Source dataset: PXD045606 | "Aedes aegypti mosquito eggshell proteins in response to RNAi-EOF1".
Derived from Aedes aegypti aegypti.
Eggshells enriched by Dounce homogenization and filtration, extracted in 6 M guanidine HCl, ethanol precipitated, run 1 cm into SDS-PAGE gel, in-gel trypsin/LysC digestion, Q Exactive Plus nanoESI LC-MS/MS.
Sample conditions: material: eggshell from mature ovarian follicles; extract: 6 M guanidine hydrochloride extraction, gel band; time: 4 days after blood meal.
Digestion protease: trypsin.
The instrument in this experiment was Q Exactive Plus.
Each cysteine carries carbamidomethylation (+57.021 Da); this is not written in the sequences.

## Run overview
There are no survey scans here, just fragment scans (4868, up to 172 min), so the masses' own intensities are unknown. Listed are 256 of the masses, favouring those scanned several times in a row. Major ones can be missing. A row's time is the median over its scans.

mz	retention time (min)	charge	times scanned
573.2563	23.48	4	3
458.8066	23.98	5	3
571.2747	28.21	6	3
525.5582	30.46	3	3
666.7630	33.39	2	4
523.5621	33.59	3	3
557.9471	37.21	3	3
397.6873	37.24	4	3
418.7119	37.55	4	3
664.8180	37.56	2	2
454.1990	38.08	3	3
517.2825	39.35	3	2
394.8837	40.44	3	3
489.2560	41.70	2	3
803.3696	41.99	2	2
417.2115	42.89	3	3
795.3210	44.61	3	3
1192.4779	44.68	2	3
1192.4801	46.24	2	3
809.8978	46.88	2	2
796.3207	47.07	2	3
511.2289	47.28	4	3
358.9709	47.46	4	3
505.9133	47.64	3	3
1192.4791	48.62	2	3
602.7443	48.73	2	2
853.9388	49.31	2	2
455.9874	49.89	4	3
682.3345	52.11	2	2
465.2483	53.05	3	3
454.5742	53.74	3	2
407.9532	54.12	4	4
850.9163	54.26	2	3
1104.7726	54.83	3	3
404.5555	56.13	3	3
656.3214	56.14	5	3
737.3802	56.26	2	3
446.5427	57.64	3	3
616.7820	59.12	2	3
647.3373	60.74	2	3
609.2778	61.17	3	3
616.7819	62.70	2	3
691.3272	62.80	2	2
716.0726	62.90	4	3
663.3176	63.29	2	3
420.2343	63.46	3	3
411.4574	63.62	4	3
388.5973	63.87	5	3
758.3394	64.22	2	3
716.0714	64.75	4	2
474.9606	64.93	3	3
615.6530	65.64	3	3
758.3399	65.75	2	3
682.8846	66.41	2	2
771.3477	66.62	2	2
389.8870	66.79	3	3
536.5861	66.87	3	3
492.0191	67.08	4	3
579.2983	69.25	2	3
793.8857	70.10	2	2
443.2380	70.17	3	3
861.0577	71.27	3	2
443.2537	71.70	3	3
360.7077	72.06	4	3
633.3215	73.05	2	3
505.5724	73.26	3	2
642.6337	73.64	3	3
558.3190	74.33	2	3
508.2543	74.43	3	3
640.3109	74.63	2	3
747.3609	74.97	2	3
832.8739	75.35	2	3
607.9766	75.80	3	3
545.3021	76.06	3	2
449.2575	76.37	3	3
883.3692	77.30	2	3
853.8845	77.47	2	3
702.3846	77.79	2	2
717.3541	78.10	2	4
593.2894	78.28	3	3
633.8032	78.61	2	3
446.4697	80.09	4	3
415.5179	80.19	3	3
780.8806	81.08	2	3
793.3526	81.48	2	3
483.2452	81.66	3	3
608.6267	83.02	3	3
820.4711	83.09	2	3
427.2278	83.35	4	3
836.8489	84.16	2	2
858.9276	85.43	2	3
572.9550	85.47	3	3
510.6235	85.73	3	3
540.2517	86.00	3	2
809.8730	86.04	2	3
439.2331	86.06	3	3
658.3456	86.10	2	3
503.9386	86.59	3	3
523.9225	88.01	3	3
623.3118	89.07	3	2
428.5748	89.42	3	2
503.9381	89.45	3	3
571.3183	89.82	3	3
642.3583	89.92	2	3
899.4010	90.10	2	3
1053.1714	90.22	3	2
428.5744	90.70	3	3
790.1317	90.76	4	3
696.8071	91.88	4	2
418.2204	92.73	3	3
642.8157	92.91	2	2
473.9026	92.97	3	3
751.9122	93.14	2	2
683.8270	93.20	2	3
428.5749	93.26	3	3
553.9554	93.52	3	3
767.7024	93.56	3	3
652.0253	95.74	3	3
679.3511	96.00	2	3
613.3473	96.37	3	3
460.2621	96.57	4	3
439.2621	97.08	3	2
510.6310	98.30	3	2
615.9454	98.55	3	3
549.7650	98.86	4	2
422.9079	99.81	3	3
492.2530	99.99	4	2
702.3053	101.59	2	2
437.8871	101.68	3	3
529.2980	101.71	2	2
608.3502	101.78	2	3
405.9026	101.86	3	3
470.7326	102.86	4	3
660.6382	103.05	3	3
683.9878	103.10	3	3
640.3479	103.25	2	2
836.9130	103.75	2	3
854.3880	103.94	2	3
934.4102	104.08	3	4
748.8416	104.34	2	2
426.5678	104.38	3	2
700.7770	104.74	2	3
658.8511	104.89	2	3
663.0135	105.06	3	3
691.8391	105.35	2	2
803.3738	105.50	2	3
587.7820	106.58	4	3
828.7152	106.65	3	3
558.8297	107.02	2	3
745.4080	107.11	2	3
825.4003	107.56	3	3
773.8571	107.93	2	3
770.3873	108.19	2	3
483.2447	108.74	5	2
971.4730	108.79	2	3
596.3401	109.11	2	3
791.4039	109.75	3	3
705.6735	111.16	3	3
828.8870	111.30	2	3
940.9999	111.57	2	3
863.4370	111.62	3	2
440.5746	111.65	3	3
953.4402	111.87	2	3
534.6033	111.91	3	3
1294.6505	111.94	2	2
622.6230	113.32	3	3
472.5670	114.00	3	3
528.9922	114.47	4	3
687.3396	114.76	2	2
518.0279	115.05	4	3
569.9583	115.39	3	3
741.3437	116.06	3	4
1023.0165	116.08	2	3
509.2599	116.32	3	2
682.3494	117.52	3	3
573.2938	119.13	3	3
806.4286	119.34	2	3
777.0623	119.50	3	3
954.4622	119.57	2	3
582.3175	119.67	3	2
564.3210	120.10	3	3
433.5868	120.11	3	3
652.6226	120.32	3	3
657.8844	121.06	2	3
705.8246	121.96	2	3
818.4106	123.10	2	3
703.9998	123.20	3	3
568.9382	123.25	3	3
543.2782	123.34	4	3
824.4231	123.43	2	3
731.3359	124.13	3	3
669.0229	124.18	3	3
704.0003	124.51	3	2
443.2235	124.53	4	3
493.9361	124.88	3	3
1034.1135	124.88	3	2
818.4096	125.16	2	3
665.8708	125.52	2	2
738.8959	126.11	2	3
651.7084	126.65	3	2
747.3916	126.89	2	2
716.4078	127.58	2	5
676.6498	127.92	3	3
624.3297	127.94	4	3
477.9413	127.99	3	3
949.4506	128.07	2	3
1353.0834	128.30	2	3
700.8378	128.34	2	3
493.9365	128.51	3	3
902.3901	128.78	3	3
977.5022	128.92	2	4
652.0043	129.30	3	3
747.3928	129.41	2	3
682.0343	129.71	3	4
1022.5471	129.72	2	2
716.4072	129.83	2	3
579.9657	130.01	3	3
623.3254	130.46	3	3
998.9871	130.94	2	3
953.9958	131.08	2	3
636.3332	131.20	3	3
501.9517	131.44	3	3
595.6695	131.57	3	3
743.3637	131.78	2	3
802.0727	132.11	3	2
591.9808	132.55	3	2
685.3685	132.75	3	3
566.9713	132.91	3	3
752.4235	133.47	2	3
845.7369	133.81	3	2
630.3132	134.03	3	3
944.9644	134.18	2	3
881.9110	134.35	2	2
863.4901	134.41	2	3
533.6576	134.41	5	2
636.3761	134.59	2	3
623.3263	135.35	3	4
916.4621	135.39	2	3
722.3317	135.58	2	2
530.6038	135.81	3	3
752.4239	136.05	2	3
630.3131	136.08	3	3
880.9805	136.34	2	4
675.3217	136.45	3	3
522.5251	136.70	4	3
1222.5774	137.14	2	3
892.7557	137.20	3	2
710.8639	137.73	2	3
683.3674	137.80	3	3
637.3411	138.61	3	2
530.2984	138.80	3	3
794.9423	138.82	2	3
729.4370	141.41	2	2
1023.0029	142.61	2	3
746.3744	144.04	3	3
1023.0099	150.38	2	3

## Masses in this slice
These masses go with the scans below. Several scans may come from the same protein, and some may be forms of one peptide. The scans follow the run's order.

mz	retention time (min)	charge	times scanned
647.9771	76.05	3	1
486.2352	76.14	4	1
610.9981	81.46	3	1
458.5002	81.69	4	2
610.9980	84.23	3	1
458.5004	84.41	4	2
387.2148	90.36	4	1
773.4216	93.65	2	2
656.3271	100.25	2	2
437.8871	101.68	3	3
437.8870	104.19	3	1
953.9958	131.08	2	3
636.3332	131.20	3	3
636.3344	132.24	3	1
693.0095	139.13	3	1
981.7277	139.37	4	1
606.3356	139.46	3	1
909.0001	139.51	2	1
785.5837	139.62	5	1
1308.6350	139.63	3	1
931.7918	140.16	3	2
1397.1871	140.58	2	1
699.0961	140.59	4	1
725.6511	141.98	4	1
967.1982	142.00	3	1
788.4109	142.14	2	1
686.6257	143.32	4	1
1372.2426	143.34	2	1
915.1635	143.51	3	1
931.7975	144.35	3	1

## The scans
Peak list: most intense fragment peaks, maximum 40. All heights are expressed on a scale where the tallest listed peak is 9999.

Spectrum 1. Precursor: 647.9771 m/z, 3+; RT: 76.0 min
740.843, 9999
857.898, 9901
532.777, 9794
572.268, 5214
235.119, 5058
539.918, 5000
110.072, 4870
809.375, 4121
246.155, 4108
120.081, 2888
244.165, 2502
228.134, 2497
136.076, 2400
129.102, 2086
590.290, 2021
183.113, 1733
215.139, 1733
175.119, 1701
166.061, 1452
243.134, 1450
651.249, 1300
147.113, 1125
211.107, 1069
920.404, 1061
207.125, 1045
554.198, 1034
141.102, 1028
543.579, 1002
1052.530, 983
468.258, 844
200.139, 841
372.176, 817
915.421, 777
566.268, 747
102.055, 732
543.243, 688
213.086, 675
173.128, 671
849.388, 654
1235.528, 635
Assignment: INPHWDDERLYQEAR, near certain
Protein: Chorion peroxidase (pxt, P82600)
Ions assigned:
175.119 → y1
246.155 → y2
468.258 → y7(2+)
532.777 → y8(2+)
590.290 → y9(2+)
740.843 → y11(2+)
809.375 → y12(2+)
539.918 → y12(3+)
857.898 → y13(2+)
572.268 → y13(3+)
228.134 → b2
849.388 → y13-17(2+)
211.107 → b2-17
200.139 → a2
207.125 → int(PH-28)
235.119 → int(PH)
554.198 → int(HWDD)
651.249 → int(PHWDD)
102.055 → imm(E)
110.072 → imm(H)
136.076 → imm(Y)

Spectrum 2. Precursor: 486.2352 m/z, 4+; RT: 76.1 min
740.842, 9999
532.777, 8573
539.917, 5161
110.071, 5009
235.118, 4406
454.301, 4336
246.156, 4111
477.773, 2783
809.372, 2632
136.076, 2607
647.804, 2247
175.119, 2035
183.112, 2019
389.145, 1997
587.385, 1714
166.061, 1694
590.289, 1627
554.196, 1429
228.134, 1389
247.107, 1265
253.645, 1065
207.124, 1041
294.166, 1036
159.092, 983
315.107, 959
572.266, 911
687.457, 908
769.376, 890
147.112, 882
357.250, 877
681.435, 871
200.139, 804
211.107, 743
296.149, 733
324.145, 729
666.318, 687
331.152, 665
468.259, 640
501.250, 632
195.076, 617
Same neutral mass as scan 1, at another charge and at about the same time. The peaks in common include that scan's y2, y7(2+), y8(2+), y9(2+), y11(2+), y12(2+), y12(3+) and y13(3+).
Assignment: INPHWDDERLYQEAR, near certain
Protein: Chorion peroxidase (pxt, P82600)
Ions assigned:
175.119 → y1
246.156 → y2
666.318 → y5
468.259 → y7(2+)
532.777 → y8(2+)
590.289 → y9(2+)
647.804 → y10(2+)
740.842 → y11(2+)
809.372 → y12(2+)
539.917 → y12(3+)
572.266 → y13(3+)
228.134 → b2
211.107 → b2-17
200.139 → a2
207.124 → int(PH-28)
235.118 → int(PH)
296.149 → int(HW-28)
324.145 → int(HW)
554.196 → int(HWDD)
110.071 → imm(H)
136.076 → imm(Y)
159.092 → imm(W)

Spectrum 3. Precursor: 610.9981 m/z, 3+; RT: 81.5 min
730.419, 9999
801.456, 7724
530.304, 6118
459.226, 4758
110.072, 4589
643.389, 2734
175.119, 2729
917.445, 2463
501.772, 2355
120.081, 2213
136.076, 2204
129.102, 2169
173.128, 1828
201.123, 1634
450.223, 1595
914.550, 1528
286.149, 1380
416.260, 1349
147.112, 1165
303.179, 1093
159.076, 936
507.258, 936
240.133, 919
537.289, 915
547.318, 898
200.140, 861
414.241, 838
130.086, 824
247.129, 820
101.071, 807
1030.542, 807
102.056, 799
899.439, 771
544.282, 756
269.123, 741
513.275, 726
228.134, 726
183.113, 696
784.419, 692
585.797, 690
Assignment: ERKPFGSDLASLNIQR, toss-up; alternatively ERKPFGSDLASINIQR, toss-up
Protein: Chorion peroxidase (pxt, P82600)
Ions assigned under the best match:
175.119 → y1
303.179 → y2
416.260 → y3
530.304 → y4
643.389 → y5
730.419 → y6
801.456 → y7
914.550 → y8
286.149 → b2
414.241 → b3
917.445 → b8
459.226 → b8(2+)
1030.542 → b9
513.275 → y4-17
269.123 → b2-17
784.419 → b7-18
899.439 → b8-18
450.223 → b8-18(2+)
507.258 → b9-17(2+)
585.797 → b11-18(2+)
102.056 → a1
159.076 → int(AS)
173.128 → int(SL-28)
183.113 → int(SL-18)
200.140 → int(LN-28)
201.123 → int(SL)
228.134 → int(LN)
101.071 → imm(Q)
120.081 → imm(F)

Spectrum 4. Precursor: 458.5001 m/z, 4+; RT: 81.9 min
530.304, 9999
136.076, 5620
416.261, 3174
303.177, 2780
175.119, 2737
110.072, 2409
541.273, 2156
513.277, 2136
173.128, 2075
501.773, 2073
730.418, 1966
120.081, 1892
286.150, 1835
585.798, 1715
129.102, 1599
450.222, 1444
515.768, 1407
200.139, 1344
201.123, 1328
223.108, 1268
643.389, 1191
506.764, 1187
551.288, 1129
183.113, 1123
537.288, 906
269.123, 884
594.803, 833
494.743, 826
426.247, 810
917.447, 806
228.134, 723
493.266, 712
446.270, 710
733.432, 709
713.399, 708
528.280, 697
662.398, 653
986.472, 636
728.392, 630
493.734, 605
Assignment: ERKPFGSDLASLNIQR, toss-up; alternatively ERKPFGSDLASINIQR, toss-up
Protein: Chorion peroxidase (pxt, P82600)
Ions assigned under the best match:
175.119 → y1
303.177 → y2
416.261 → y3
530.304 → y4
643.389 → y5
730.418 → y6
286.150 → b2
917.447 → b8
515.768 → b9(2+)
551.288 → b10(2+)
594.803 → b11(2+)
513.277 → y4-17
713.399 → y6-17
269.123 → b2-17
450.222 → b8-18(2+)
506.764 → b9-18(2+)
585.798 → b11-18(2+)
173.128 → int(SL-28)
183.113 → int(SL-18)
200.139 → int(LN-28)
201.123 → int(SL)
228.134 → int(LN)
120.081 → imm(F)

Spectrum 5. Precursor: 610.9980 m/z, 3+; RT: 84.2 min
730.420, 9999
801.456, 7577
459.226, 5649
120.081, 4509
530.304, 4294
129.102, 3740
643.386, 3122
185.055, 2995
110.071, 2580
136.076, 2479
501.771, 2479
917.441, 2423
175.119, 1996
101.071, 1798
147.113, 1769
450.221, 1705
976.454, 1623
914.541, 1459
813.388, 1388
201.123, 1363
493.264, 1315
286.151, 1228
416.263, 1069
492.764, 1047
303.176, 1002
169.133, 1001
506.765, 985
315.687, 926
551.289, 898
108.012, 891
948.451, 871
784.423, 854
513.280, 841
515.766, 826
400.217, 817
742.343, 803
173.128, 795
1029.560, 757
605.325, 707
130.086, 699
Assignment: ERKPFGSDLASLNIQR, toss-up; alternatively ERKPFGSDLASINIQR, toss-up
Protein: Chorion peroxidase (pxt, P82600)
Ions assigned under the best match:
175.119 → y1
303.176 → y2
416.263 → y3
530.304 → y4
643.386 → y5
730.420 → y6
801.456 → y7
914.541 → y8
1029.560 → y9
286.151 → b2
917.441 → b8
459.226 → b8(2+)
515.766 → b9(2+)
551.289 → b10(2+)
513.280 → y4-17
450.221 → b8-18(2+)
506.765 → b9-18(2+)
605.325 → parent-17(3+)
173.128 → int(SL-28)
201.123 → int(SL)
101.071 → imm(Q)
120.081 → imm(F)

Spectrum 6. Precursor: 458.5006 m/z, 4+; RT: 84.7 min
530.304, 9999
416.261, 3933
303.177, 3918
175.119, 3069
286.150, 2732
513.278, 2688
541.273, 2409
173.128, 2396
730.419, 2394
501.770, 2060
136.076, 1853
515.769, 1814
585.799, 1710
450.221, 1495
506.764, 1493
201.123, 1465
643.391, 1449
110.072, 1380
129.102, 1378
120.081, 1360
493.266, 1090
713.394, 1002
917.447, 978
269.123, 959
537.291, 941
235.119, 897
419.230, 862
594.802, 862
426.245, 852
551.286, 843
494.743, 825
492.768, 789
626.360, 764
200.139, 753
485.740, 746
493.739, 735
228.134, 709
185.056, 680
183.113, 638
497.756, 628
Assignment: ERKPFGSDLASLNIQR, toss-up; alternatively ERKPFGSDLASINIQR, toss-up
Protein: Chorion peroxidase (pxt, P82600)
Ions assigned under the best match:
175.119 → y1
303.177 → y2
416.261 → y3
530.304 → y4
643.391 → y5
730.419 → y6
286.150 → b2
917.447 → b8
515.769 → b9(2+)
551.286 → b10(2+)
594.802 → b11(2+)
513.278 → y4-17
626.360 → y5-17
713.394 → y6-17
269.123 → b2-17
450.221 → b8-18(2+)
506.764 → b9-18(2+)
585.799 → b11-18(2+)
173.128 → int(SL-28)
183.113 → int(SL-18)
200.139 → int(LN-28)
201.123 → int(SL)
228.134 → int(LN)
120.081 → imm(F)

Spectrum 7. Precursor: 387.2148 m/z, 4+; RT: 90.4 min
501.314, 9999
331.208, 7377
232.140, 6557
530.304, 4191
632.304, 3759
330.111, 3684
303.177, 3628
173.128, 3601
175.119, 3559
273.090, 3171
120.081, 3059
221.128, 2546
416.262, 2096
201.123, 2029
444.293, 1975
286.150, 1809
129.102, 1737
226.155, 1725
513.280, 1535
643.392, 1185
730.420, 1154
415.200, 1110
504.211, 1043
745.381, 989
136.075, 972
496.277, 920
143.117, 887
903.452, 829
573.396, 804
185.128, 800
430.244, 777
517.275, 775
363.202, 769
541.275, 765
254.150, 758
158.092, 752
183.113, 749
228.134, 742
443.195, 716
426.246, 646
Assignment: KPFGSDLASLNIQR, toss-up; alternatively KPFGSDLASINIQR, toss-up
Protein: Chorion peroxidase (pxt, P82600)
Ions assigned under the best match:
175.119 → y1
303.177 → y2
416.262 → y3
530.304 → y4
643.392 → y5
730.420 → y6
226.155 → b2
430.244 → b4
517.275 → b5
632.304 → b6
745.381 → b7
903.452 → b9
158.092 → y1-17
286.150 → y2-17
513.280 → y4-17
504.211 → int(PFGSD)
120.081 → imm(F)

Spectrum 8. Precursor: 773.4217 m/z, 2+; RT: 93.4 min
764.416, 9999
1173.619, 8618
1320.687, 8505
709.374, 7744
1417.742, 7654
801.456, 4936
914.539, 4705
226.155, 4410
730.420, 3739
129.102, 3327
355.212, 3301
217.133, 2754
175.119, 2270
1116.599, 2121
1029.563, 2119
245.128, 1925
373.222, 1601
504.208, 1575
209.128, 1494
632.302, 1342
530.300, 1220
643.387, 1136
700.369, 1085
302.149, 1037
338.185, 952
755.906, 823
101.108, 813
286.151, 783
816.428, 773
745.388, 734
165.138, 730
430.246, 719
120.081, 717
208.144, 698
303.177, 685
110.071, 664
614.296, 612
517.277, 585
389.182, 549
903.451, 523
Assignment: KPFGSDLASLNIQR, toss-up; alternatively KPFGSDLASINIQR, toss-up
Protein: Chorion peroxidase (pxt, P82600)
Ions assigned under the best match:
175.119 → y1
303.177 → y2
530.300 → y4
643.387 → y5
730.420 → y6
801.456 → y7
914.539 → y8
1029.563 → y9
1116.599 → y10
1173.619 → y11
1320.687 → y12
1417.742 → y13
709.374 → y13(2+)
226.155 → b2
373.222 → b3
430.246 → b4
517.277 → b5
632.302 → b6
745.388 → b7
816.428 → b8
903.451 → b9
286.151 → y2-17
700.369 → y13-18(2+)
208.144 → b2-18
209.128 → b2-17
355.212 → b3-18
614.296 → b6-18
101.108 → a1
764.416 → parent-18(2+)
217.133 → int(PF-28)
245.128 → int(PF)
302.149 → int(PFG)
389.182 → int(PFGS)
504.208 → int(PFGSD)
120.081 → imm(F)

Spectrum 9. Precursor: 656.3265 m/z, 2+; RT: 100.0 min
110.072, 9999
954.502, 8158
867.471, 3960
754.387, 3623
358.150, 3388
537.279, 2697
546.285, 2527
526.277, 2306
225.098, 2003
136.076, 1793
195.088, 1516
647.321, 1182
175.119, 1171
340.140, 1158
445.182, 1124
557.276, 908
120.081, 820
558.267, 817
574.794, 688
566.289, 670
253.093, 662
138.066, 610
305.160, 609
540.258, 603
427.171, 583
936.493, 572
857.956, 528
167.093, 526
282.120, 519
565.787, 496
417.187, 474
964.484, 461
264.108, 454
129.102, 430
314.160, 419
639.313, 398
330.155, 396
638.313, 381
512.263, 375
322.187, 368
Assignment: YGHSLVEGFFR, near certain
Protein: Chorion peroxidase (pxt, P82600)
Ions assigned:
175.119 → y1
322.187 → y2
526.277 → y4
754.387 → y6
867.471 → y7
954.502 → y8
546.285 → y9(2+)
574.794 → y10(2+)
358.150 → b3
445.182 → b4
558.267 → b5
305.160 → y2-17
936.493 → y8-18
537.279 → y9-18(2+)
565.787 → y10-18(2+)
340.140 → b3-18
427.171 → b4-18
540.258 → b5-18
330.155 → a3
417.187 → a4
647.321 → parent-18(2+)
167.093 → int(GH-28)
195.088 → int(GH)
225.098 → int(HS)
264.108 → int(GHS-18)
282.120 → int(GHS)
110.072 → imm(H)
120.081 → imm(F)
136.076 → imm(Y)
566.289 → y10-18(2+) M+1

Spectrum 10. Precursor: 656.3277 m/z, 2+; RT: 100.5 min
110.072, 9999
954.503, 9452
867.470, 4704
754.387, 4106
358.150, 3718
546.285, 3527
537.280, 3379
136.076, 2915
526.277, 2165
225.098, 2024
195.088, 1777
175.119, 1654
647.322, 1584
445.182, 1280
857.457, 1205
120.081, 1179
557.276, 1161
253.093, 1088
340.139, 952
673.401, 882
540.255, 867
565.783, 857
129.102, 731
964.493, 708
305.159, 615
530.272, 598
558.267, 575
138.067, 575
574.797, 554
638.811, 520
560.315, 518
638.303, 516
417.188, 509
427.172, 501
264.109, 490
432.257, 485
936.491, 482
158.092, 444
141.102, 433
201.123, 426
The same precursor as scan 9. Shared peaks include scan 9's b5, y1, y4, y6, y7, y8, y9(2+) and y10(2+).
Assignment: YGHSLVEGFFR, near certain
Protein: Chorion peroxidase (pxt, P82600)
Ions assigned:
175.119 → y1
526.277 → y4
754.387 → y6
867.470 → y7
954.503 → y8
546.285 → y9(2+)
574.797 → y10(2+)
358.150 → b3
445.182 → b4
558.267 → b5
158.092 → y1-17
305.159 → y2-17
936.491 → y8-18
537.280 → y9-18(2+)
340.139 → b3-18
427.172 → b4-18
540.255 → b5-18
417.188 → a4
530.272 → a5
647.322 → parent-18(2+)
195.088 → int(GH)
201.123 → int(SL)
225.098 → int(HS)
110.072 → imm(H)
120.081 → imm(F)
136.076 → imm(Y)

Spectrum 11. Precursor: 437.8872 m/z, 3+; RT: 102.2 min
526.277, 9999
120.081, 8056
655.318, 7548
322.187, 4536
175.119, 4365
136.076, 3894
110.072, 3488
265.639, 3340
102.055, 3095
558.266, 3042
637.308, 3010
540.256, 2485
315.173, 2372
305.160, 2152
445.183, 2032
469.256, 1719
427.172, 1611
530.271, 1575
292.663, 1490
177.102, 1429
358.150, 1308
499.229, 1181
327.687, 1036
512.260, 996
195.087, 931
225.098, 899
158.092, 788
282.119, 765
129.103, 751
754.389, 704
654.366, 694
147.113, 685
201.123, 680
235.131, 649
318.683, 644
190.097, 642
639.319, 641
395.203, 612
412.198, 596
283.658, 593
Same neutral mass as scan 10, at another charge, but 2 min later. Shared peaks include scan 10's b3, b4, b5, y1, y4 and y6.
Assignment: YGHSLVEGFFR, near certain
Protein: Chorion peroxidase (pxt, P82600)
Ions assigned:
175.119 → y1
322.187 → y2
469.256 → y3
235.131 → y3(2+)
526.277 → y4
655.318 → y5
754.389 → y6
358.150 → b3
445.183 → b4
558.266 → b5
158.092 → y1-17
305.160 → y2-17
637.308 → y5-18
427.172 → b4-18
540.256 → b5-18
639.319 → b6-18
530.271 → a5
195.087 → int(GH)
201.123 → int(SL)
225.098 → int(HS)
282.119 → int(GHS)
395.203 → int(GHSL)
102.055 → imm(E)
110.072 → imm(H)
120.081 → imm(F)
136.076 → imm(Y)

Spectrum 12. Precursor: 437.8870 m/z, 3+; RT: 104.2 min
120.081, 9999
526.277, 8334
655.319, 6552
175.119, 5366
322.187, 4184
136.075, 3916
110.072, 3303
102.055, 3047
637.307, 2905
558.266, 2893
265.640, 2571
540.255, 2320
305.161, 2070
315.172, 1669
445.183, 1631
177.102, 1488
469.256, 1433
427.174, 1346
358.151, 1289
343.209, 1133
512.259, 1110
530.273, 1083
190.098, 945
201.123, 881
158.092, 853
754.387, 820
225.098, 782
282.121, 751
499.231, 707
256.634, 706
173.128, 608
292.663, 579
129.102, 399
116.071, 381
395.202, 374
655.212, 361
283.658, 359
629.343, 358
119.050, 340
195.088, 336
Same precursor as scan 11, but 2 min later. Shared peaks include scan 11's b4, b5, y1, y2, y3, y4, y5 and y6.
Assignment: YGHSLVEGFFR, near certain
Protein: Chorion peroxidase (pxt, P82600)
Ions assigned:
175.119 → y1
322.187 → y2
469.256 → y3
526.277 → y4
655.319 → y5
754.387 → y6
358.151 → b3
445.183 → b4
558.266 → b5
158.092 → y1-17
305.161 → y2-17
637.307 → y5-18
427.174 → b4-18
540.255 → b5-18
530.273 → a5
173.128 → int(SL-28)
195.088 → int(GH)
201.123 → int(SL)
225.098 → int(HS)
282.121 → int(GHS)
395.202 → int(GHSL)
102.055 → imm(E)
110.072 → imm(H)
120.081 → imm(F)
136.075 → imm(Y)

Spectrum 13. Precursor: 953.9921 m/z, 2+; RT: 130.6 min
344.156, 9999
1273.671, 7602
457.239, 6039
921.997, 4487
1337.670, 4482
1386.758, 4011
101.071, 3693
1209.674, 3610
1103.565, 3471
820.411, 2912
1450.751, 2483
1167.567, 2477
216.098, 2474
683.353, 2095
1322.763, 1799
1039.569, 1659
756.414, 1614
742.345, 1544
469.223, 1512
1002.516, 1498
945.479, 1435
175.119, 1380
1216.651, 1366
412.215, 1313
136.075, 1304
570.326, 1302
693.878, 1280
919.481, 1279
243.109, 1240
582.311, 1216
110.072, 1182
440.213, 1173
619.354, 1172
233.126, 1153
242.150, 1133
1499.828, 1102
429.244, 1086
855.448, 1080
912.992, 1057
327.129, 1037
Assignment: TNQLLGLTM[Oxidation]VHTLFM[Oxidation]R, near certain
Protein: Chorion peroxidase (pxt, P82600)
Ions assigned:
175.119 → y1
469.223 → y3
582.311 → y4
683.353 → y5
820.411 → y6
919.481 → y7
1167.567 → y9
1337.670 → y11
1450.751 → y12
216.098 → b2
344.156 → b3
457.239 → b4
570.326 → b5
619.354 → y5-64
756.414 → y6-64
1002.516 → y8-64
1103.565 → y9-64
1216.651 → y10-64
1273.671 → y11-64
1386.758 → y12-64
1499.828 → y13-64
327.129 → b3-17
440.213 → b4-17
429.244 → a4
921.997 → parent-64(2+)
945.479 → parent-17(2+)
242.150 → int(QL)
243.109 → int(NQ)
101.071 → imm(Q)
110.072 → imm(H)

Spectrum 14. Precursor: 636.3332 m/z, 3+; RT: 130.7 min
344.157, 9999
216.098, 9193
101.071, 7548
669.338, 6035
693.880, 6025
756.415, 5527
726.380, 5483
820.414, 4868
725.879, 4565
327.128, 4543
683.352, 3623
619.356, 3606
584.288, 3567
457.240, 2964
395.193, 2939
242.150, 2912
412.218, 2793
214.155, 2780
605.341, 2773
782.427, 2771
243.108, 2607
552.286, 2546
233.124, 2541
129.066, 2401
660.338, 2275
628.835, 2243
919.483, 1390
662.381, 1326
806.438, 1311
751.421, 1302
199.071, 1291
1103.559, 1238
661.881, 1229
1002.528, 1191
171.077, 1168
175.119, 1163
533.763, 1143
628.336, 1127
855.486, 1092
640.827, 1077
Same neutral mass as scan 13, in a different charge state and at about the same time. Shared peaks include scan 13's b2, b3, b4, y1, y5, y6 and y7.
Assignment: TNQLLGLTM[Oxidation]VHTLFM[Oxidation]R, near certain
Protein: Chorion peroxidase (pxt, P82600)
Ions assigned:
175.119 → y1
683.352 → y5
820.414 → y6
919.483 → y7
533.763 → y8(2+)
584.288 → y9(2+)
640.827 → y10(2+)
669.338 → y11(2+)
725.879 → y12(2+)
782.427 → y13(2+)
216.098 → b2
344.157 → b3
457.240 → b4
619.356 → y5-64
756.415 → y6-64
855.486 → y7-64
552.286 → y9-64(2+)
660.338 → y11-18(2+)
693.880 → y12-64(2+)
199.071 → b2-17
327.128 → b3-17
214.155 → int(QL-28)
242.150 → int(QL)
243.108 → int(NQ)
101.071 → imm(Q)
726.380 → y12(2+) M+1

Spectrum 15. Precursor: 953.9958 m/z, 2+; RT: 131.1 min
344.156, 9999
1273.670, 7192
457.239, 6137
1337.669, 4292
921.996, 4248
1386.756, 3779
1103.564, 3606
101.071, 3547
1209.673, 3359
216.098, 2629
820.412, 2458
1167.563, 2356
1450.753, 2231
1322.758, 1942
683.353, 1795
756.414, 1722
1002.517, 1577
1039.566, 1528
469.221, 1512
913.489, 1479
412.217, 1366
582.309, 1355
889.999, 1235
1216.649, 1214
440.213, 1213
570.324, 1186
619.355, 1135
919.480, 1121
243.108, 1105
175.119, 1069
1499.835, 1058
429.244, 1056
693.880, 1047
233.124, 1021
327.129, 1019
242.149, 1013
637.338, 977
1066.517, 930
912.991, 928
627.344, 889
Same neutral mass as scan 14, in a different charge state and at about the same time. The peaks in common include scan 14's b2, b3, b4, y1, y5, y6 and y7.
Assignment: TNQLLGLTM[Oxidation]VHTLFM[Oxidation]R, near certain
Protein: Chorion peroxidase (pxt, P82600)
Ions assigned:
175.119 → y1
469.221 → y3
582.309 → y4
683.353 → y5
820.412 → y6
919.480 → y7
1066.517 → y8
1167.563 → y9
1337.669 → y11
1450.753 → y12
216.098 → b2
344.156 → b3
457.239 → b4
570.324 → b5
627.344 → b6
619.355 → y5-64
756.414 → y6-64
1002.517 → y8-64
1103.564 → y9-64
1216.649 → y10-64
1273.670 → y11-64
1386.756 → y12-64
1499.835 → y13-64
327.129 → b3-17
440.213 → b4-17
429.244 → a4
921.996 → parent-64(2+)
242.149 → int(QL)
243.108 → int(NQ)
101.071 → imm(Q)

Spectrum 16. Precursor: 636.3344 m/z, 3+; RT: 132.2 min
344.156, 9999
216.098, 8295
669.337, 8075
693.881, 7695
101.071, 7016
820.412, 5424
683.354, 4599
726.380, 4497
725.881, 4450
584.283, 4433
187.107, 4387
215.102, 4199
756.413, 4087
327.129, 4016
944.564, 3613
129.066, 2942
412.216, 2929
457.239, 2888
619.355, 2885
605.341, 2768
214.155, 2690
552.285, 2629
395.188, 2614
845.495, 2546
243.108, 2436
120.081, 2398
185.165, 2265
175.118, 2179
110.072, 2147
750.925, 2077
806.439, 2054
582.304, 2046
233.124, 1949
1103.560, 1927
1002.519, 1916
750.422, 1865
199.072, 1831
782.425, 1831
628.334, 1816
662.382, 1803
The same precursor as scan 14, but 2 min later. Recurring here: that scan's b4, y1, y5, y6, y9(2+), y11(2+), y12(2+) and y13(2+).
Assignment: TNQLLGLTM[Oxidation]VHTLFM[Oxidation]R, near certain
Protein: Chorion peroxidase (pxt, P82600)
Ions assigned:
175.118 → y1
582.304 → y4
683.354 → y5
820.412 → y6
584.283 → y9(2+)
669.337 → y11(2+)
725.881 → y12(2+)
782.425 → y13(2+)
216.098 → b2
344.156 → b3
457.239 → b4
619.355 → y5-64
756.413 → y6-64
1002.519 → y8-64
1103.560 → y9-64
552.285 → y9-64(2+)
693.881 → y12-64(2+)
750.422 → y13-64(2+)
199.072 → b2-17
327.129 → b3-17
243.108 → int(NQ)
101.071 → imm(Q)
110.072 → imm(H)
120.081 → imm(F)
726.380 → y12(2+) M+1
750.925 → y13-64(2+) M+1

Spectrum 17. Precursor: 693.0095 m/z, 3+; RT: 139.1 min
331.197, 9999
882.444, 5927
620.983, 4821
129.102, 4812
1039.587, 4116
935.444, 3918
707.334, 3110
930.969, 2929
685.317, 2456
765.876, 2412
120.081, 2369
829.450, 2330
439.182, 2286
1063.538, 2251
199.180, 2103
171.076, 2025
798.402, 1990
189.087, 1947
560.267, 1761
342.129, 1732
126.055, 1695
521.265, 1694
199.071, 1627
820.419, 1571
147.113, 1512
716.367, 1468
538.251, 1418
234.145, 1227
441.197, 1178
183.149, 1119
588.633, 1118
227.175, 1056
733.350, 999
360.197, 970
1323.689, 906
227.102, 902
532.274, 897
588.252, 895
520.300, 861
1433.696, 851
Assignment: ESPPEDVFIKDIFNDPSK, near certain
Protein: Chorion peroxidase (pxt, P82600)
Ions assigned:
147.113 → y1
234.145 → y2
331.197 → y3
560.267 → y5
707.334 → y6
820.419 → y7
935.444 → y8
1063.538 → y9
532.274 → y9(2+)
1323.689 → y11
882.444 → y15(2+)
588.633 → y15(3+)
930.969 → y16(2+)
620.983 → y16(3+)
129.102 → y1-18
199.071 → b2-18
189.087 → a2
227.102 → int(PE)
342.129 → int(PED)
439.182 → int(PPED)
441.197 → int(PEDV)
538.251 → int(PPEDV)
685.317 → int(PPEDVF)
120.081 → imm(F)

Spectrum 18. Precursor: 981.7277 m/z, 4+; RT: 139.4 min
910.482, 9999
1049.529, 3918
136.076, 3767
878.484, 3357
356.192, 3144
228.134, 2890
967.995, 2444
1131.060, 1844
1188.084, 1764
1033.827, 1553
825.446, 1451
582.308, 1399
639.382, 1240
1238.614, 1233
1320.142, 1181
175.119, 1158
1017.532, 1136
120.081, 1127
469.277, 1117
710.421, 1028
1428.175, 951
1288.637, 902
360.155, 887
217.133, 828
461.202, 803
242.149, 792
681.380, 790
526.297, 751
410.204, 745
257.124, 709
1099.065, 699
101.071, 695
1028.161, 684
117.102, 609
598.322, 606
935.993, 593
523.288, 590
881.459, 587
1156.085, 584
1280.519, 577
Assignment: VQQLGLADPFDTYTNYYDPNLRPM[Oxidation]TLAEVGAAAHR, near certain
Protein: Chorion peroxidase (pxt, P82600)
Ions assigned:
175.119 → y1
582.308 → y6
681.380 → y7
881.459 → y9
910.482 → y17(2+)
967.995 → y18(2+)
1049.529 → y19(2+)
1131.060 → y20(2+)
1188.084 → y21(2+)
1238.614 → y22(2+)
1320.142 → y23(2+)
1428.175 → y25(2+)
1033.827 → y27(3+)
228.134 → b2
356.192 → b3
469.277 → b4
526.297 → b5
639.382 → b6
710.421 → b7
825.446 → b8
878.484 → y17-64(2+)
935.993 → y18-64(2+)
1017.532 → y19-64(2+)
1099.065 → y20-64(2+)
1156.085 → y21-64(2+)
242.149 → int(QL)
257.124 → int(QQ)
360.155 → int(DPF)
461.202 → int(PFDT)
101.071 → imm(Q)
120.081 → imm(F)
136.076 → imm(Y)

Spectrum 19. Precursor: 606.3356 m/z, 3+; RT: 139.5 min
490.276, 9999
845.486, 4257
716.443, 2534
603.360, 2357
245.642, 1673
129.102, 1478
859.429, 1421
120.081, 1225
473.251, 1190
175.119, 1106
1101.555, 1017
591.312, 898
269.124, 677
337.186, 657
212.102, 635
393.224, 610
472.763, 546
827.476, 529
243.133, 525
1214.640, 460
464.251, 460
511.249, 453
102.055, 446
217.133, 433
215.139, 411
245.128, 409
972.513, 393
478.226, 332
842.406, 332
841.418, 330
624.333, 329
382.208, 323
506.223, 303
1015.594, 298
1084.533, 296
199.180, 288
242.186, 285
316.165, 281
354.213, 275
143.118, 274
Assignment: LKDSFPNGIELLPFAR, very likely
Protein: Chorion peroxidase (pxt, P82600)
Ions assigned:
175.119 → y1
393.224 → y3
490.276 → y4
245.642 → y4(2+)
603.360 → y5
716.443 → y6
845.486 → y7
1015.594 → y9
242.186 → b2
591.312 → b5
859.429 → b8
972.513 → b9
1101.555 → b10
1214.640 → b11
473.251 → y4-17
827.476 → y7-18
841.418 → b8-18
842.406 → b8-17
1084.533 → b10-17
212.102 → int(PN)
215.139 → int(IE-28)
217.133 → int(FP-28)
243.133 → int(IE)
245.128 → int(FP)
269.124 → int(PNG)
316.165 → int(PFA)
382.208 → int(PNGI)
478.226 → int(KDSF)
511.249 → int(PNGIE)
624.333 → int(PNGIEL)
102.055 → imm(E)
120.081 → imm(F)

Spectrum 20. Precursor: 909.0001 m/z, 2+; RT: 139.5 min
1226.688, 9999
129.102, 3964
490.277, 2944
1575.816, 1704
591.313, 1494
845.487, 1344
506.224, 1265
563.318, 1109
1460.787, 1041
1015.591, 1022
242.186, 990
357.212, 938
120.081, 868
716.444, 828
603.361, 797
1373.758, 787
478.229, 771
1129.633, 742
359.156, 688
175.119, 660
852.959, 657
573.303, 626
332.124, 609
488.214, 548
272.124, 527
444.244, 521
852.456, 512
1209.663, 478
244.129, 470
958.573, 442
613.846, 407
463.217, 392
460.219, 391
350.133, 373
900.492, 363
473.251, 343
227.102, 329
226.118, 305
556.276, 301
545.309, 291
The same neutral mass as scan 19, at another charge and at about the same time. The peaks in common include scan 19's b2, b5, y1, y4, y5, y6, y7 and y9.
Assignment: LKDSFPNGIELLPFAR, near certain
Protein: Chorion peroxidase (pxt, P82600)
Ions assigned:
175.119 → y1
490.277 → y4
603.361 → y5
716.444 → y6
845.487 → y7
958.573 → y8
1015.591 → y9
1129.633 → y10
1226.688 → y11
613.846 → y11(2+)
1373.758 → y12
1460.787 → y13
1575.816 → y14
852.456 → y15(2+)
242.186 → b2
357.212 → b3
444.244 → b4
591.313 → b5
473.251 → y4-17
1209.663 → y11-17
573.303 → b5-18
563.318 → a5
900.492 → parent-17(2+)
244.129 → int(KD)
332.124 → int(DSF-18)
350.133 → int(DSF)
478.229 → int(KDSF)
120.081 → imm(F)
852.959 → y15(2+) M+1

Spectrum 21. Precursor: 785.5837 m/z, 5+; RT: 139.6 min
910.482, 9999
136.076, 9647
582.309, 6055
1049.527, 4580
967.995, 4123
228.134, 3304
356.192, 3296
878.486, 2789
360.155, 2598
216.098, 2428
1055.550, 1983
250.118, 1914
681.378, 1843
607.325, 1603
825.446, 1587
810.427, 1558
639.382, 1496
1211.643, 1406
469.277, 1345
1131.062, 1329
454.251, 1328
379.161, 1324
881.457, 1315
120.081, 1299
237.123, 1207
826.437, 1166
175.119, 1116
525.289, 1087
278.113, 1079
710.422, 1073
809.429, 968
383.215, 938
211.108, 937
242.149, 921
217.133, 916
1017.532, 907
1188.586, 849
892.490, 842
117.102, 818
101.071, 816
Same neutral mass as scan 18, in a different charge state and at about the same time. The peaks in common include scan 18's y1, y6, y7, y9, y17(2+), y18(2+), y19(2+) and y20(2+).
Assignment: VQQLGLADPFDTYTNYYDPNLRPM[Oxidation]TLAEVGAAAHR, near certain
Protein: Chorion peroxidase (pxt, P82600)
Ions assigned:
175.119 → y1
383.215 → y3
454.251 → y4
525.289 → y5
582.309 → y6
681.378 → y7
810.427 → y8
881.457 → y9
910.482 → y17(2+)
607.325 → y17(3+)
967.995 → y18(2+)
1049.527 → y19(2+)
1131.062 → y20(2+)
228.134 → b2
356.192 → b3
469.277 → b4
639.382 → b6
710.422 → b7
825.446 → b8
878.486 → y17-64(2+)
1017.532 → y19-64(2+)
211.108 → b2-17
216.098 → int(TN)
242.149 → int(QL)
250.118 → int(NY-28)
278.113 → int(NY)
360.155 → int(DPF)
379.161 → int(YTN)
101.071 → imm(Q)
120.081 → imm(F)
136.076 → imm(Y)

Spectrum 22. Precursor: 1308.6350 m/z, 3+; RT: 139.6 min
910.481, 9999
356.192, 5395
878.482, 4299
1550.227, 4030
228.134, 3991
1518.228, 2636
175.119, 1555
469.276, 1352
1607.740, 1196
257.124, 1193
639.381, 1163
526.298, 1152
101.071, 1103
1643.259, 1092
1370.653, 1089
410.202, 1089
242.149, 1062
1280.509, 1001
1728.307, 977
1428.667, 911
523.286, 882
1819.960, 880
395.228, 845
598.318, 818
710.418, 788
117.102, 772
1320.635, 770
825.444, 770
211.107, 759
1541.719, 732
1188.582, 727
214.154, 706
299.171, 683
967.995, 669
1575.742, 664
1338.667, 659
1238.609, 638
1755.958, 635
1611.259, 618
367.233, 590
The same neutral mass as scan 21, at another charge and at about the same time. Recurring here: that scan's b3, b4, b6, b7, b8, y1, y17(2+) and y18(2+).
Assignment: VQQLGLADPFDTYTNYYDPNLRPM[Oxidation]TLAEVGAAAHR, very likely
Protein: Chorion peroxidase (pxt, P82600)
Ions assigned:
175.119 → y1
1819.960 → y17
910.481 → y17(2+)
967.995 → y18(2+)
1238.609 → y22(2+)
1370.653 → y24(2+)
1550.227 → y27(2+)
1607.740 → y28(2+)
1643.259 → y29(2+)
1728.307 → y31(2+)
228.134 → b2
356.192 → b3
469.276 → b4
526.298 → b5
639.381 → b6
710.418 → b7
825.444 → b8
1755.958 → y17-64
878.482 → y17-64(2+)
1518.228 → y27-64(2+)
1541.719 → y27-17(2+)
1575.742 → y28-64(2+)
1611.259 → y29-64(2+)
211.107 → b2-17
214.154 → int(QL-28)
242.149 → int(QL)
257.124 → int(QQ)
299.171 → int(QLG)
101.071 → imm(Q)

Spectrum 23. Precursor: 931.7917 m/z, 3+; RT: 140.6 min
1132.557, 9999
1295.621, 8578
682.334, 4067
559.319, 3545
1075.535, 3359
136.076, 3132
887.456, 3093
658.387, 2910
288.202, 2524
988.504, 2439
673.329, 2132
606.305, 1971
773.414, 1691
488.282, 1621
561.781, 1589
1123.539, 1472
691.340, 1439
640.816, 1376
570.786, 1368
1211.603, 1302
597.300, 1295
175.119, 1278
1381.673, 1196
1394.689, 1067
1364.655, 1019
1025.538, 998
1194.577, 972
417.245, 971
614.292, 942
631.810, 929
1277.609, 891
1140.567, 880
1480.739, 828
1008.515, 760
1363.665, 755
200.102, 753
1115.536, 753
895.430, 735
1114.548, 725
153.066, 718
Assignment: QADLVTHFLDASTVYGSTNDVAAELR, near certain
Protein: Chorion peroxidase (pxt, P82600)
Ions assigned:
175.119 → y1
288.202 → y2
417.245 → y3
488.282 → y4
559.319 → y5
658.387 → y6
773.414 → y7
887.456 → y8
988.504 → y9
1075.535 → y10
1132.557 → y11
1295.621 → y12
1394.689 → y13
200.102 → b2
1025.538 → b9
1140.567 → b10
570.786 → b10(2+)
1211.603 → b11
606.305 → b11(2+)
1114.548 → y11-18
1115.536 → y11-17
1277.609 → y12-18
895.430 → b8-17
1008.515 → b9-17
1123.539 → b10-17
561.781 → b10-18(2+)
1194.577 → b11-17
597.300 → b11-18(2+)
640.816 → b12-18(2+)
1381.673 → b13-18
691.340 → b13-18(2+)
1480.739 → b14-18
136.076 → imm(Y)

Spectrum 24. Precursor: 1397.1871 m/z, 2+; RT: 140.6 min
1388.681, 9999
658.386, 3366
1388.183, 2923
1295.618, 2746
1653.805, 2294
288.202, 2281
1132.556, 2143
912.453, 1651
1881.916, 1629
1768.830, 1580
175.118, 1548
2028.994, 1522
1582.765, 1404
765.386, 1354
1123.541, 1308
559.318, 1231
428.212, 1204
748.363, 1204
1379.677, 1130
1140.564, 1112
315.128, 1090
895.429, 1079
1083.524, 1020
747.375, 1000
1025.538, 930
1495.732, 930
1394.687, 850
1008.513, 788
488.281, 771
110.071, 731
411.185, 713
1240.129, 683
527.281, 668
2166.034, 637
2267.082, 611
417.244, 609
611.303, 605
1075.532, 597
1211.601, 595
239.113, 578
Same neutral mass as scan 23, at another charge and at about the same time. Shared peaks include scan 23's y3, y4, y5, y6, y10, y11, y12 and y13.
Assignment: QADLVTHFLDASTVYGSTNDVAAELR, near certain
Protein: Chorion peroxidase (pxt, P82600)
Ions assigned:
175.118 → y1
288.202 → y2
417.244 → y3
488.281 → y4
559.318 → y5
658.386 → y6
1075.532 → y10
1132.556 → y11
1295.618 → y12
1394.687 → y13
1495.732 → y14
748.363 → y14(2+)
1582.765 → y15
1653.805 → y16
1768.830 → y17
1881.916 → y18
2028.994 → y19
2166.034 → y20
1083.524 → y20(2+)
2267.082 → y21
1240.129 → y23(2+)
315.128 → b3
428.212 → b4
527.281 → b5
765.386 → b7
912.453 → b8
1025.538 → b9
1140.564 → b10
1211.601 → b11
411.185 → b4-17
611.303 → b6-17
747.375 → b7-18
895.429 → b8-17
1008.513 → b9-17
1123.541 → b10-17
1388.183 → parent-18(2+)
1388.681 → parent-17(2+)
239.113 → int(TH)
110.071 → imm(H)

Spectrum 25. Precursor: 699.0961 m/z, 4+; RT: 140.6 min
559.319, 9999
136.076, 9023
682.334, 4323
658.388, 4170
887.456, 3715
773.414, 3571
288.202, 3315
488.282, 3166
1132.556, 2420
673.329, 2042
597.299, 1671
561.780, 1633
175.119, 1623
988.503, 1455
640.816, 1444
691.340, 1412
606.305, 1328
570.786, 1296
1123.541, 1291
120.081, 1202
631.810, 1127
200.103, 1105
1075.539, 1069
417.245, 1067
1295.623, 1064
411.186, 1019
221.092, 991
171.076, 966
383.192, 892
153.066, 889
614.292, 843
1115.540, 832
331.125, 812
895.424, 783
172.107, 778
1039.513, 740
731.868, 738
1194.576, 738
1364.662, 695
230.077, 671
Same neutral mass as scan 23, at another charge and at about the same time. Recurring here: scan 23's y5, y6, y7, y8, y9, y10, y11 and y12.
Assignment: QADLVTHFLDASTVYGSTNDVAAELR, near certain
Protein: Chorion peroxidase (pxt, P82600)
Ions assigned:
175.119 → y1
288.202 → y2
417.245 → y3
488.282 → y4
559.319 → y5
658.388 → y6
773.414 → y7
887.456 → y8
988.503 → y9
1075.539 → y10
1132.556 → y11
1295.623 → y12
200.103 → b2
570.786 → b10(2+)
606.305 → b11(2+)
1115.540 → y11-17
411.186 → b4-17
895.424 → b8-17
1123.541 → b10-17
561.780 → b10-18(2+)
1194.576 → b11-17
597.299 → b11-18(2+)
640.816 → b12-18(2+)
691.340 → b13-18(2+)
172.107 → a2
221.092 → int(YG)
230.077 → int(ND)
331.125 → int(TND)
120.081 → imm(F)
136.076 → imm(Y)

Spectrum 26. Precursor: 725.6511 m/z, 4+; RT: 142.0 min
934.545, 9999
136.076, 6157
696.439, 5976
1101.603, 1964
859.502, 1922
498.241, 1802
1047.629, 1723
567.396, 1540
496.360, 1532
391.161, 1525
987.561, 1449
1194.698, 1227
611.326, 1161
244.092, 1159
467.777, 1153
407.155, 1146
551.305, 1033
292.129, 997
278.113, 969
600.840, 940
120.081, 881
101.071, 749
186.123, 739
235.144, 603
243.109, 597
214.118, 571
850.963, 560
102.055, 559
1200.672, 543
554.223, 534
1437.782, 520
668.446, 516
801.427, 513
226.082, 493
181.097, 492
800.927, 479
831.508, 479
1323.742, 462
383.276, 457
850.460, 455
Assignment: RILIAEYQNVVYNEFLPILLGHER, near certain
Protein: Chorion peroxidase (pxt, P82600)
Ions assigned:
498.241 → y4
611.326 → y5
934.545 → y8
467.777 → y8(2+)
1047.629 → y9
1194.698 → y10
1323.742 → y11
1437.782 → y12
800.927 → y13(2+)
850.460 → y14(2+)
383.276 → b3
496.360 → b4
567.396 → b5
696.439 → b6
859.502 → b7
987.561 → b8
1101.603 → b9
551.305 → b9(2+)
1200.672 → b10
600.840 → b10(2+)
668.446 → a6
831.508 → a7
186.123 → int(NV-28)
214.118 → int(NV)
226.082 → int(NE-18)
243.109 → int(QN)
244.092 → int(NE)
278.113 → int(YN)
292.129 → int(YQ)
391.161 → int(NEF)
407.155 → int(YNE)
554.223 → int(YNEF)
101.071 → imm(Q)
102.055 → imm(E)
120.081 → imm(F)
136.076 → imm(Y)
801.427 → y13(2+) M+1
850.963 → y14(2+) M+1

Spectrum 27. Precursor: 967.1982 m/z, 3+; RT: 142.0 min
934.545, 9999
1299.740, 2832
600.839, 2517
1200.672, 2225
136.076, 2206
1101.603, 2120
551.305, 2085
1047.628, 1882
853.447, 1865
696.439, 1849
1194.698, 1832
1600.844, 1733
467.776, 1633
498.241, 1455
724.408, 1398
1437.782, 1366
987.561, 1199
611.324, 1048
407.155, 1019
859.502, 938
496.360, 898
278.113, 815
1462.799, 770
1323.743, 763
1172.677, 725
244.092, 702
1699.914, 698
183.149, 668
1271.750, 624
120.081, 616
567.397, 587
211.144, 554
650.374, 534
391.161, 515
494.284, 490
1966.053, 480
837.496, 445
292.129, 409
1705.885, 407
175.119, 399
Same neutral mass as scan 26, in a different charge state and at about the same time. Recurring here: that scan's y4, y5, y8, y8(2+), y9, y10, y11 and y12.
Assignment: RILIAEYQNVVYNEFLPILLGHER, near certain
Protein: Chorion peroxidase (pxt, P82600)
Ions assigned:
175.119 → y1
498.241 → y4
611.324 → y5
724.408 → y6
837.496 → y7
934.545 → y8
467.776 → y8(2+)
1047.628 → y9
1194.698 → y10
1323.743 → y11
1437.782 → y12
1600.844 → y13
1699.914 → y14
496.360 → b4
567.397 → b5
696.439 → b6
859.502 → b7
987.561 → b8
494.284 → b8(2+)
1101.603 → b9
551.305 → b9(2+)
1200.672 → b10
600.839 → b10(2+)
1299.740 → b11
650.374 → b11(2+)
1462.799 → b12
1705.885 → b14
853.447 → b14(2+)
1966.053 → b16
1172.677 → a10
1271.750 → a11
183.149 → int(LP-28)
211.144 → int(LP)
244.092 → int(NE)
278.113 → int(YN)
292.129 → int(YQ)
391.161 → int(NEF)
407.155 → int(YNE)
120.081 → imm(F)
136.076 → imm(Y)

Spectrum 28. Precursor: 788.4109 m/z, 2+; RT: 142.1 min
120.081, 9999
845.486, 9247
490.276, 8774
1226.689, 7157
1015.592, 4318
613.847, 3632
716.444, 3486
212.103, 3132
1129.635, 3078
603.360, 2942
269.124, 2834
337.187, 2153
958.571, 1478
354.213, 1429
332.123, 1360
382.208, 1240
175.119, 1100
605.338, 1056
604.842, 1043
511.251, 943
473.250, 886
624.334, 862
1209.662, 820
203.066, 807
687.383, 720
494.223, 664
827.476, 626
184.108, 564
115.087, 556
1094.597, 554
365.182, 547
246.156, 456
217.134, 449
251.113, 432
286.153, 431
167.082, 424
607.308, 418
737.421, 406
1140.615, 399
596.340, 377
Compared with scan 19, the neutral mass is about 241.18 Da lighter. The peaks in common include scan 19's y1, y4, y5, y6, y7 and y9.
Assignment: DSFPNGIELLPFAR, near certain
Protein: Chorion peroxidase (pxt, P82600)
Ions assigned:
175.119 → y1
246.156 → y2
490.276 → y4
603.360 → y5
716.444 → y6
845.486 → y7
958.571 → y8
1015.592 → y9
1129.635 → y10
1226.689 → y11
613.847 → y11(2+)
687.383 → y12(2+)
203.066 → b2
473.250 → y4-17
827.476 → y7-18
1209.662 → y11-17
604.842 → y11-18(2+)
605.338 → y11-17(2+)
332.123 → b3-18
184.108 → int(PN-28)
212.103 → int(PN)
269.124 → int(PNG)
382.208 → int(PNGI)
511.251 → int(PNGIE)
624.334 → int(PNGIEL)
120.081 → imm(F)

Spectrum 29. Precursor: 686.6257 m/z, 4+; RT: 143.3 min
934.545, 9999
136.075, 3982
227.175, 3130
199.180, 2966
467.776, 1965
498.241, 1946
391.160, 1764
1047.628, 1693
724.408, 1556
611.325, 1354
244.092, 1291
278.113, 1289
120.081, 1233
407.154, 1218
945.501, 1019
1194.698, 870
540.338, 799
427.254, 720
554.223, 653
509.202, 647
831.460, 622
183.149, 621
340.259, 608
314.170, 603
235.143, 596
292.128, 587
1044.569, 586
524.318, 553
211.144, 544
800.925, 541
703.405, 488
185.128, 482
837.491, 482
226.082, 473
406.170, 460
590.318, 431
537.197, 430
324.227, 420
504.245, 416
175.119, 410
Against scan 27, this peptide measures about 156.10 Da lighter. The peaks in common include scan 27's y4, y5, y6, y7, y8, y8(2+), y9 and y10. Moved by the same mass: that scan's b4 to 340.259 (b3 here), b6 to 540.338 (b5 here), b7 to 703.405 (b6 here), b8 to 831.460 (b7 here), b9 to 945.501 (b8 here).
Assignment: ILIAEYQNVVYNEFLPILLGHER, near certain
Protein: Chorion peroxidase (pxt, P82600)
Ions assigned:
175.119 → y1
498.241 → y4
611.325 → y5
724.408 → y6
837.491 → y7
934.545 → y8
467.776 → y8(2+)
1047.628 → y9
524.318 → y9(2+)
1194.698 → y10
800.925 → y13(2+)
227.175 → b2
340.259 → b3
540.338 → b5
703.405 → b6
831.460 → b7
945.501 → b8
1044.569 → b9
199.180 → a2
183.149 → int(LP-28)
185.128 → int(IA)
211.144 → int(LP)
226.082 → int(NE-18)
244.092 → int(NE)
278.113 → int(YN)
292.128 → int(YQ)
314.170 → int(IAE)
324.227 → int(LPI)
391.160 → int(NEF)
406.170 → int(YQN)
407.154 → int(YNE)
427.254 → int(LIAE)
504.245 → int(NEFL)
554.223 → int(YNEF)
120.081 → imm(F)
136.075 → imm(Y)

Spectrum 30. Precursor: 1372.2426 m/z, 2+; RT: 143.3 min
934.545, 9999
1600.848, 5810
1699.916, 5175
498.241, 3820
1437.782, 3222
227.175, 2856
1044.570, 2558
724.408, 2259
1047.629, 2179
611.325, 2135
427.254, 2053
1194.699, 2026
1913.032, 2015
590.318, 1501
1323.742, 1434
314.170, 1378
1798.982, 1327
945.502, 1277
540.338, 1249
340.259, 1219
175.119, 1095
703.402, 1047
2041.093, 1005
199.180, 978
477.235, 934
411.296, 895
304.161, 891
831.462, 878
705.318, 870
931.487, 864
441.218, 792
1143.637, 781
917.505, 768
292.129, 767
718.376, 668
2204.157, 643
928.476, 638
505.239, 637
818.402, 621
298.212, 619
Same neutral mass as scan 29, at another charge and at about the same time. The peaks in common include that scan's b9, y1, y4, y5, y6, y8, y9 and y10.
Assignment: ILIAEYQNVVYNEFLPILLGHER, near certain
Protein: Chorion peroxidase (pxt, P82600)
Ions assigned:
175.119 → y1
304.161 → y2
441.218 → y3
498.241 → y4
611.325 → y5
724.408 → y6
934.545 → y8
1047.629 → y9
1194.699 → y10
1323.742 → y11
1437.782 → y12
1600.848 → y13
1699.916 → y14
1798.982 → y15
1913.032 → y16
2041.093 → y17
2204.157 → y18
227.175 → b2
340.259 → b3
411.296 → b4
540.338 → b5
703.402 → b6
831.462 → b7
945.502 → b8
1044.570 → b9
1143.637 → b10
928.476 → b8-17
199.180 → a2
917.505 → a8
292.129 → int(YQ)
298.212 → int(LIA)
314.170 → int(IAE)
427.254 → int(LIAE)
477.235 → int(IAEY)
505.239 → int(YQNV)

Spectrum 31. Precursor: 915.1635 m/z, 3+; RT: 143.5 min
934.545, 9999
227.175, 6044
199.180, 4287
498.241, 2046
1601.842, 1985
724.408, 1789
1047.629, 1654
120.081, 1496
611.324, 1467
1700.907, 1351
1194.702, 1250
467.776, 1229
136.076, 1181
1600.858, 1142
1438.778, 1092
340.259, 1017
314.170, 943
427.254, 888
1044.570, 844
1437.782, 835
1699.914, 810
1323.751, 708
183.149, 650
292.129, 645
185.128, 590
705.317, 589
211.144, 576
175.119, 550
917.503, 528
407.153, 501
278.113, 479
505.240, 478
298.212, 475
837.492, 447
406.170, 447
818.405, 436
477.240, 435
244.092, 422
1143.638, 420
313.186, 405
Same neutral mass as scan 30, in a different charge state and at about the same time. Shared peaks include scan 30's y6, y8, y9, y10, y11, y12, y13 and y14.
Assignment: ILIAEYQNVVYNEFLPILLGHER, near certain
Protein: Chorion peroxidase (pxt, P82600)
Ions assigned:
175.119 → y1
498.241 → y4
611.324 → y5
724.408 → y6
837.492 → y7
934.545 → y8
467.776 → y8(2+)
1047.629 → y9
1194.702 → y10
1323.751 → y11
1437.782 → y12
1600.858 → y13
1699.914 → y14
227.175 → b2
340.259 → b3
1044.570 → b9
1143.638 → b10
199.180 → a2
183.149 → int(LP-28)
185.128 → int(IA)
211.144 → int(LP)
244.092 → int(NE)
278.113 → int(YN)
292.129 → int(YQ)
298.212 → int(LIA)
313.186 → int(NVV)
314.170 → int(IAE)
406.170 → int(YQN)
407.153 → int(YNE)
427.254 → int(LIAE)
505.240 → int(YQNV)
120.081 → imm(F)
136.076 → imm(Y)
1438.778 → y12 M+1
1700.907 → y14 M+1

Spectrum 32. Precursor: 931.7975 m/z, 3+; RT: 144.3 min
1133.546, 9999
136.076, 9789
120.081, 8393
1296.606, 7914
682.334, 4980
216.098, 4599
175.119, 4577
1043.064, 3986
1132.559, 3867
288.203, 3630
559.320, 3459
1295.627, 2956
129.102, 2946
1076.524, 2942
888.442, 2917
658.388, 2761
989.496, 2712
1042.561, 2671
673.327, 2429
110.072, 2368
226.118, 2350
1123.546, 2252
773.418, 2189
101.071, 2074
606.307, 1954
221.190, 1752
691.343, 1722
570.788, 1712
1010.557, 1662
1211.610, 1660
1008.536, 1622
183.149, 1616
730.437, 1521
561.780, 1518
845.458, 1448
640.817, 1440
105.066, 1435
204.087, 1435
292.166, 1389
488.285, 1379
The same neutral mass as scan 24, in a different charge state, but 4 min later. Recurring here: that scan's b11, y1, y2, y4, y5, y6, y11 and y12.
Assignment: QADLVTHFLDASTVYGSTNDVAAELR, very likely
Protein: Chorion peroxidase (pxt, P82600)
Ions assigned:
175.119 → y1
288.203 → y2
488.285 → y4
559.320 → y5
658.388 → y6
773.418 → y7
1132.559 → y11
1295.627 → y12
570.788 → b10(2+)
1211.610 → b11
606.307 → b11(2+)
1123.546 → b10-17
561.780 → b10-18(2+)
640.817 → b12-18(2+)
691.343 → b13-18(2+)
101.071 → a1
216.098 → int(TN)
110.072 → imm(H)
120.081 → imm(F)
136.076 → imm(Y)

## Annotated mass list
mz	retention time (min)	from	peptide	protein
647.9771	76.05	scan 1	INPHWDDERLYQEAR	pxt
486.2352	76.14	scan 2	INPHWDDERLYQEAR	pxt
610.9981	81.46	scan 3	ERKPFGSDLASLNIQR (I or L uncertain)	pxt
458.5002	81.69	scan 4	ERKPFGSDLASLNIQR (I or L uncertain)	pxt
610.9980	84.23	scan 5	ERKPFGSDLASLNIQR (I or L uncertain)	pxt
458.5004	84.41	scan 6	ERKPFGSDLASLNIQR (I or L uncertain)	pxt
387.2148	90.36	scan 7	KPFGSDLASLNIQR (I or L uncertain)	pxt
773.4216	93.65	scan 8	KPFGSDLASLNIQR (I or L uncertain)	pxt
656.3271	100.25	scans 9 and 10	YGHSLVEGFFR	pxt
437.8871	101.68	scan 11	YGHSLVEGFFR	pxt
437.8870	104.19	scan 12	YGHSLVEGFFR	pxt
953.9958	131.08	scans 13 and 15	TNQLLGLTM[Oxidation]VHTLFM[Oxidation]R	pxt
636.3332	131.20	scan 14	TNQLLGLTM[Oxidation]VHTLFM[Oxidation]R	pxt
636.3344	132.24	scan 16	TNQLLGLTM[Oxidation]VHTLFM[Oxidation]R	pxt
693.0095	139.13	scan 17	ESPPEDVFIKDIFNDPSK	pxt
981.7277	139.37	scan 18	VQQLGLADPFDTYTNYYDPNLRPM[Oxidation]TLAEVGAAAHR	pxt
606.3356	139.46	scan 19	LKDSFPNGIELLPFAR	pxt
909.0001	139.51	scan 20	LKDSFPNGIELLPFAR	pxt
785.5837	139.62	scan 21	VQQLGLADPFDTYTNYYDPNLRPM[Oxidation]TLAEVGAAAHR	pxt
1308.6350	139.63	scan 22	VQQLGLADPFDTYTNYYDPNLRPM[Oxidation]TLAEVGAAAHR	pxt
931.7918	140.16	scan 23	QADLVTHFLDASTVYGSTNDVAAELR	pxt
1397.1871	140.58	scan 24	QADLVTHFLDASTVYGSTNDVAAELR	pxt
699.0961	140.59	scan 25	QADLVTHFLDASTVYGSTNDVAAELR	pxt
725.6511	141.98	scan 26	RILIAEYQNVVYNEFLPILLGHER	pxt
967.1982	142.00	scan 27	RILIAEYQNVVYNEFLPILLGHER	pxt
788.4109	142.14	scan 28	DSFPNGIELLPFAR	pxt
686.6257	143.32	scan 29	ILIAEYQNVVYNEFLPILLGHER	pxt
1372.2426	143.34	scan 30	ILIAEYQNVVYNEFLPILLGHER	pxt
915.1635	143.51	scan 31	ILIAEYQNVVYNEFLPILLGHER	pxt
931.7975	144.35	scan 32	QADLVTHFLDASTVYGSTNDVAAELR	pxt

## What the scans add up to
- Scans 1, 2, 3, 4, 5, 6, 7, 8, 9, 10, 11, 12, 13, 14, 15, 16, 17, 18, 19, 20, 21, 22, 23, 24, 25, 26, 27, 28, 29, 30, 31 and 32: 12 peptides of Chorion peroxidase (pxt, P82600). These scans cover residues 381-406, 413-428, 448-463, 475-559, 564-581 and 618-633 of its 790 residues.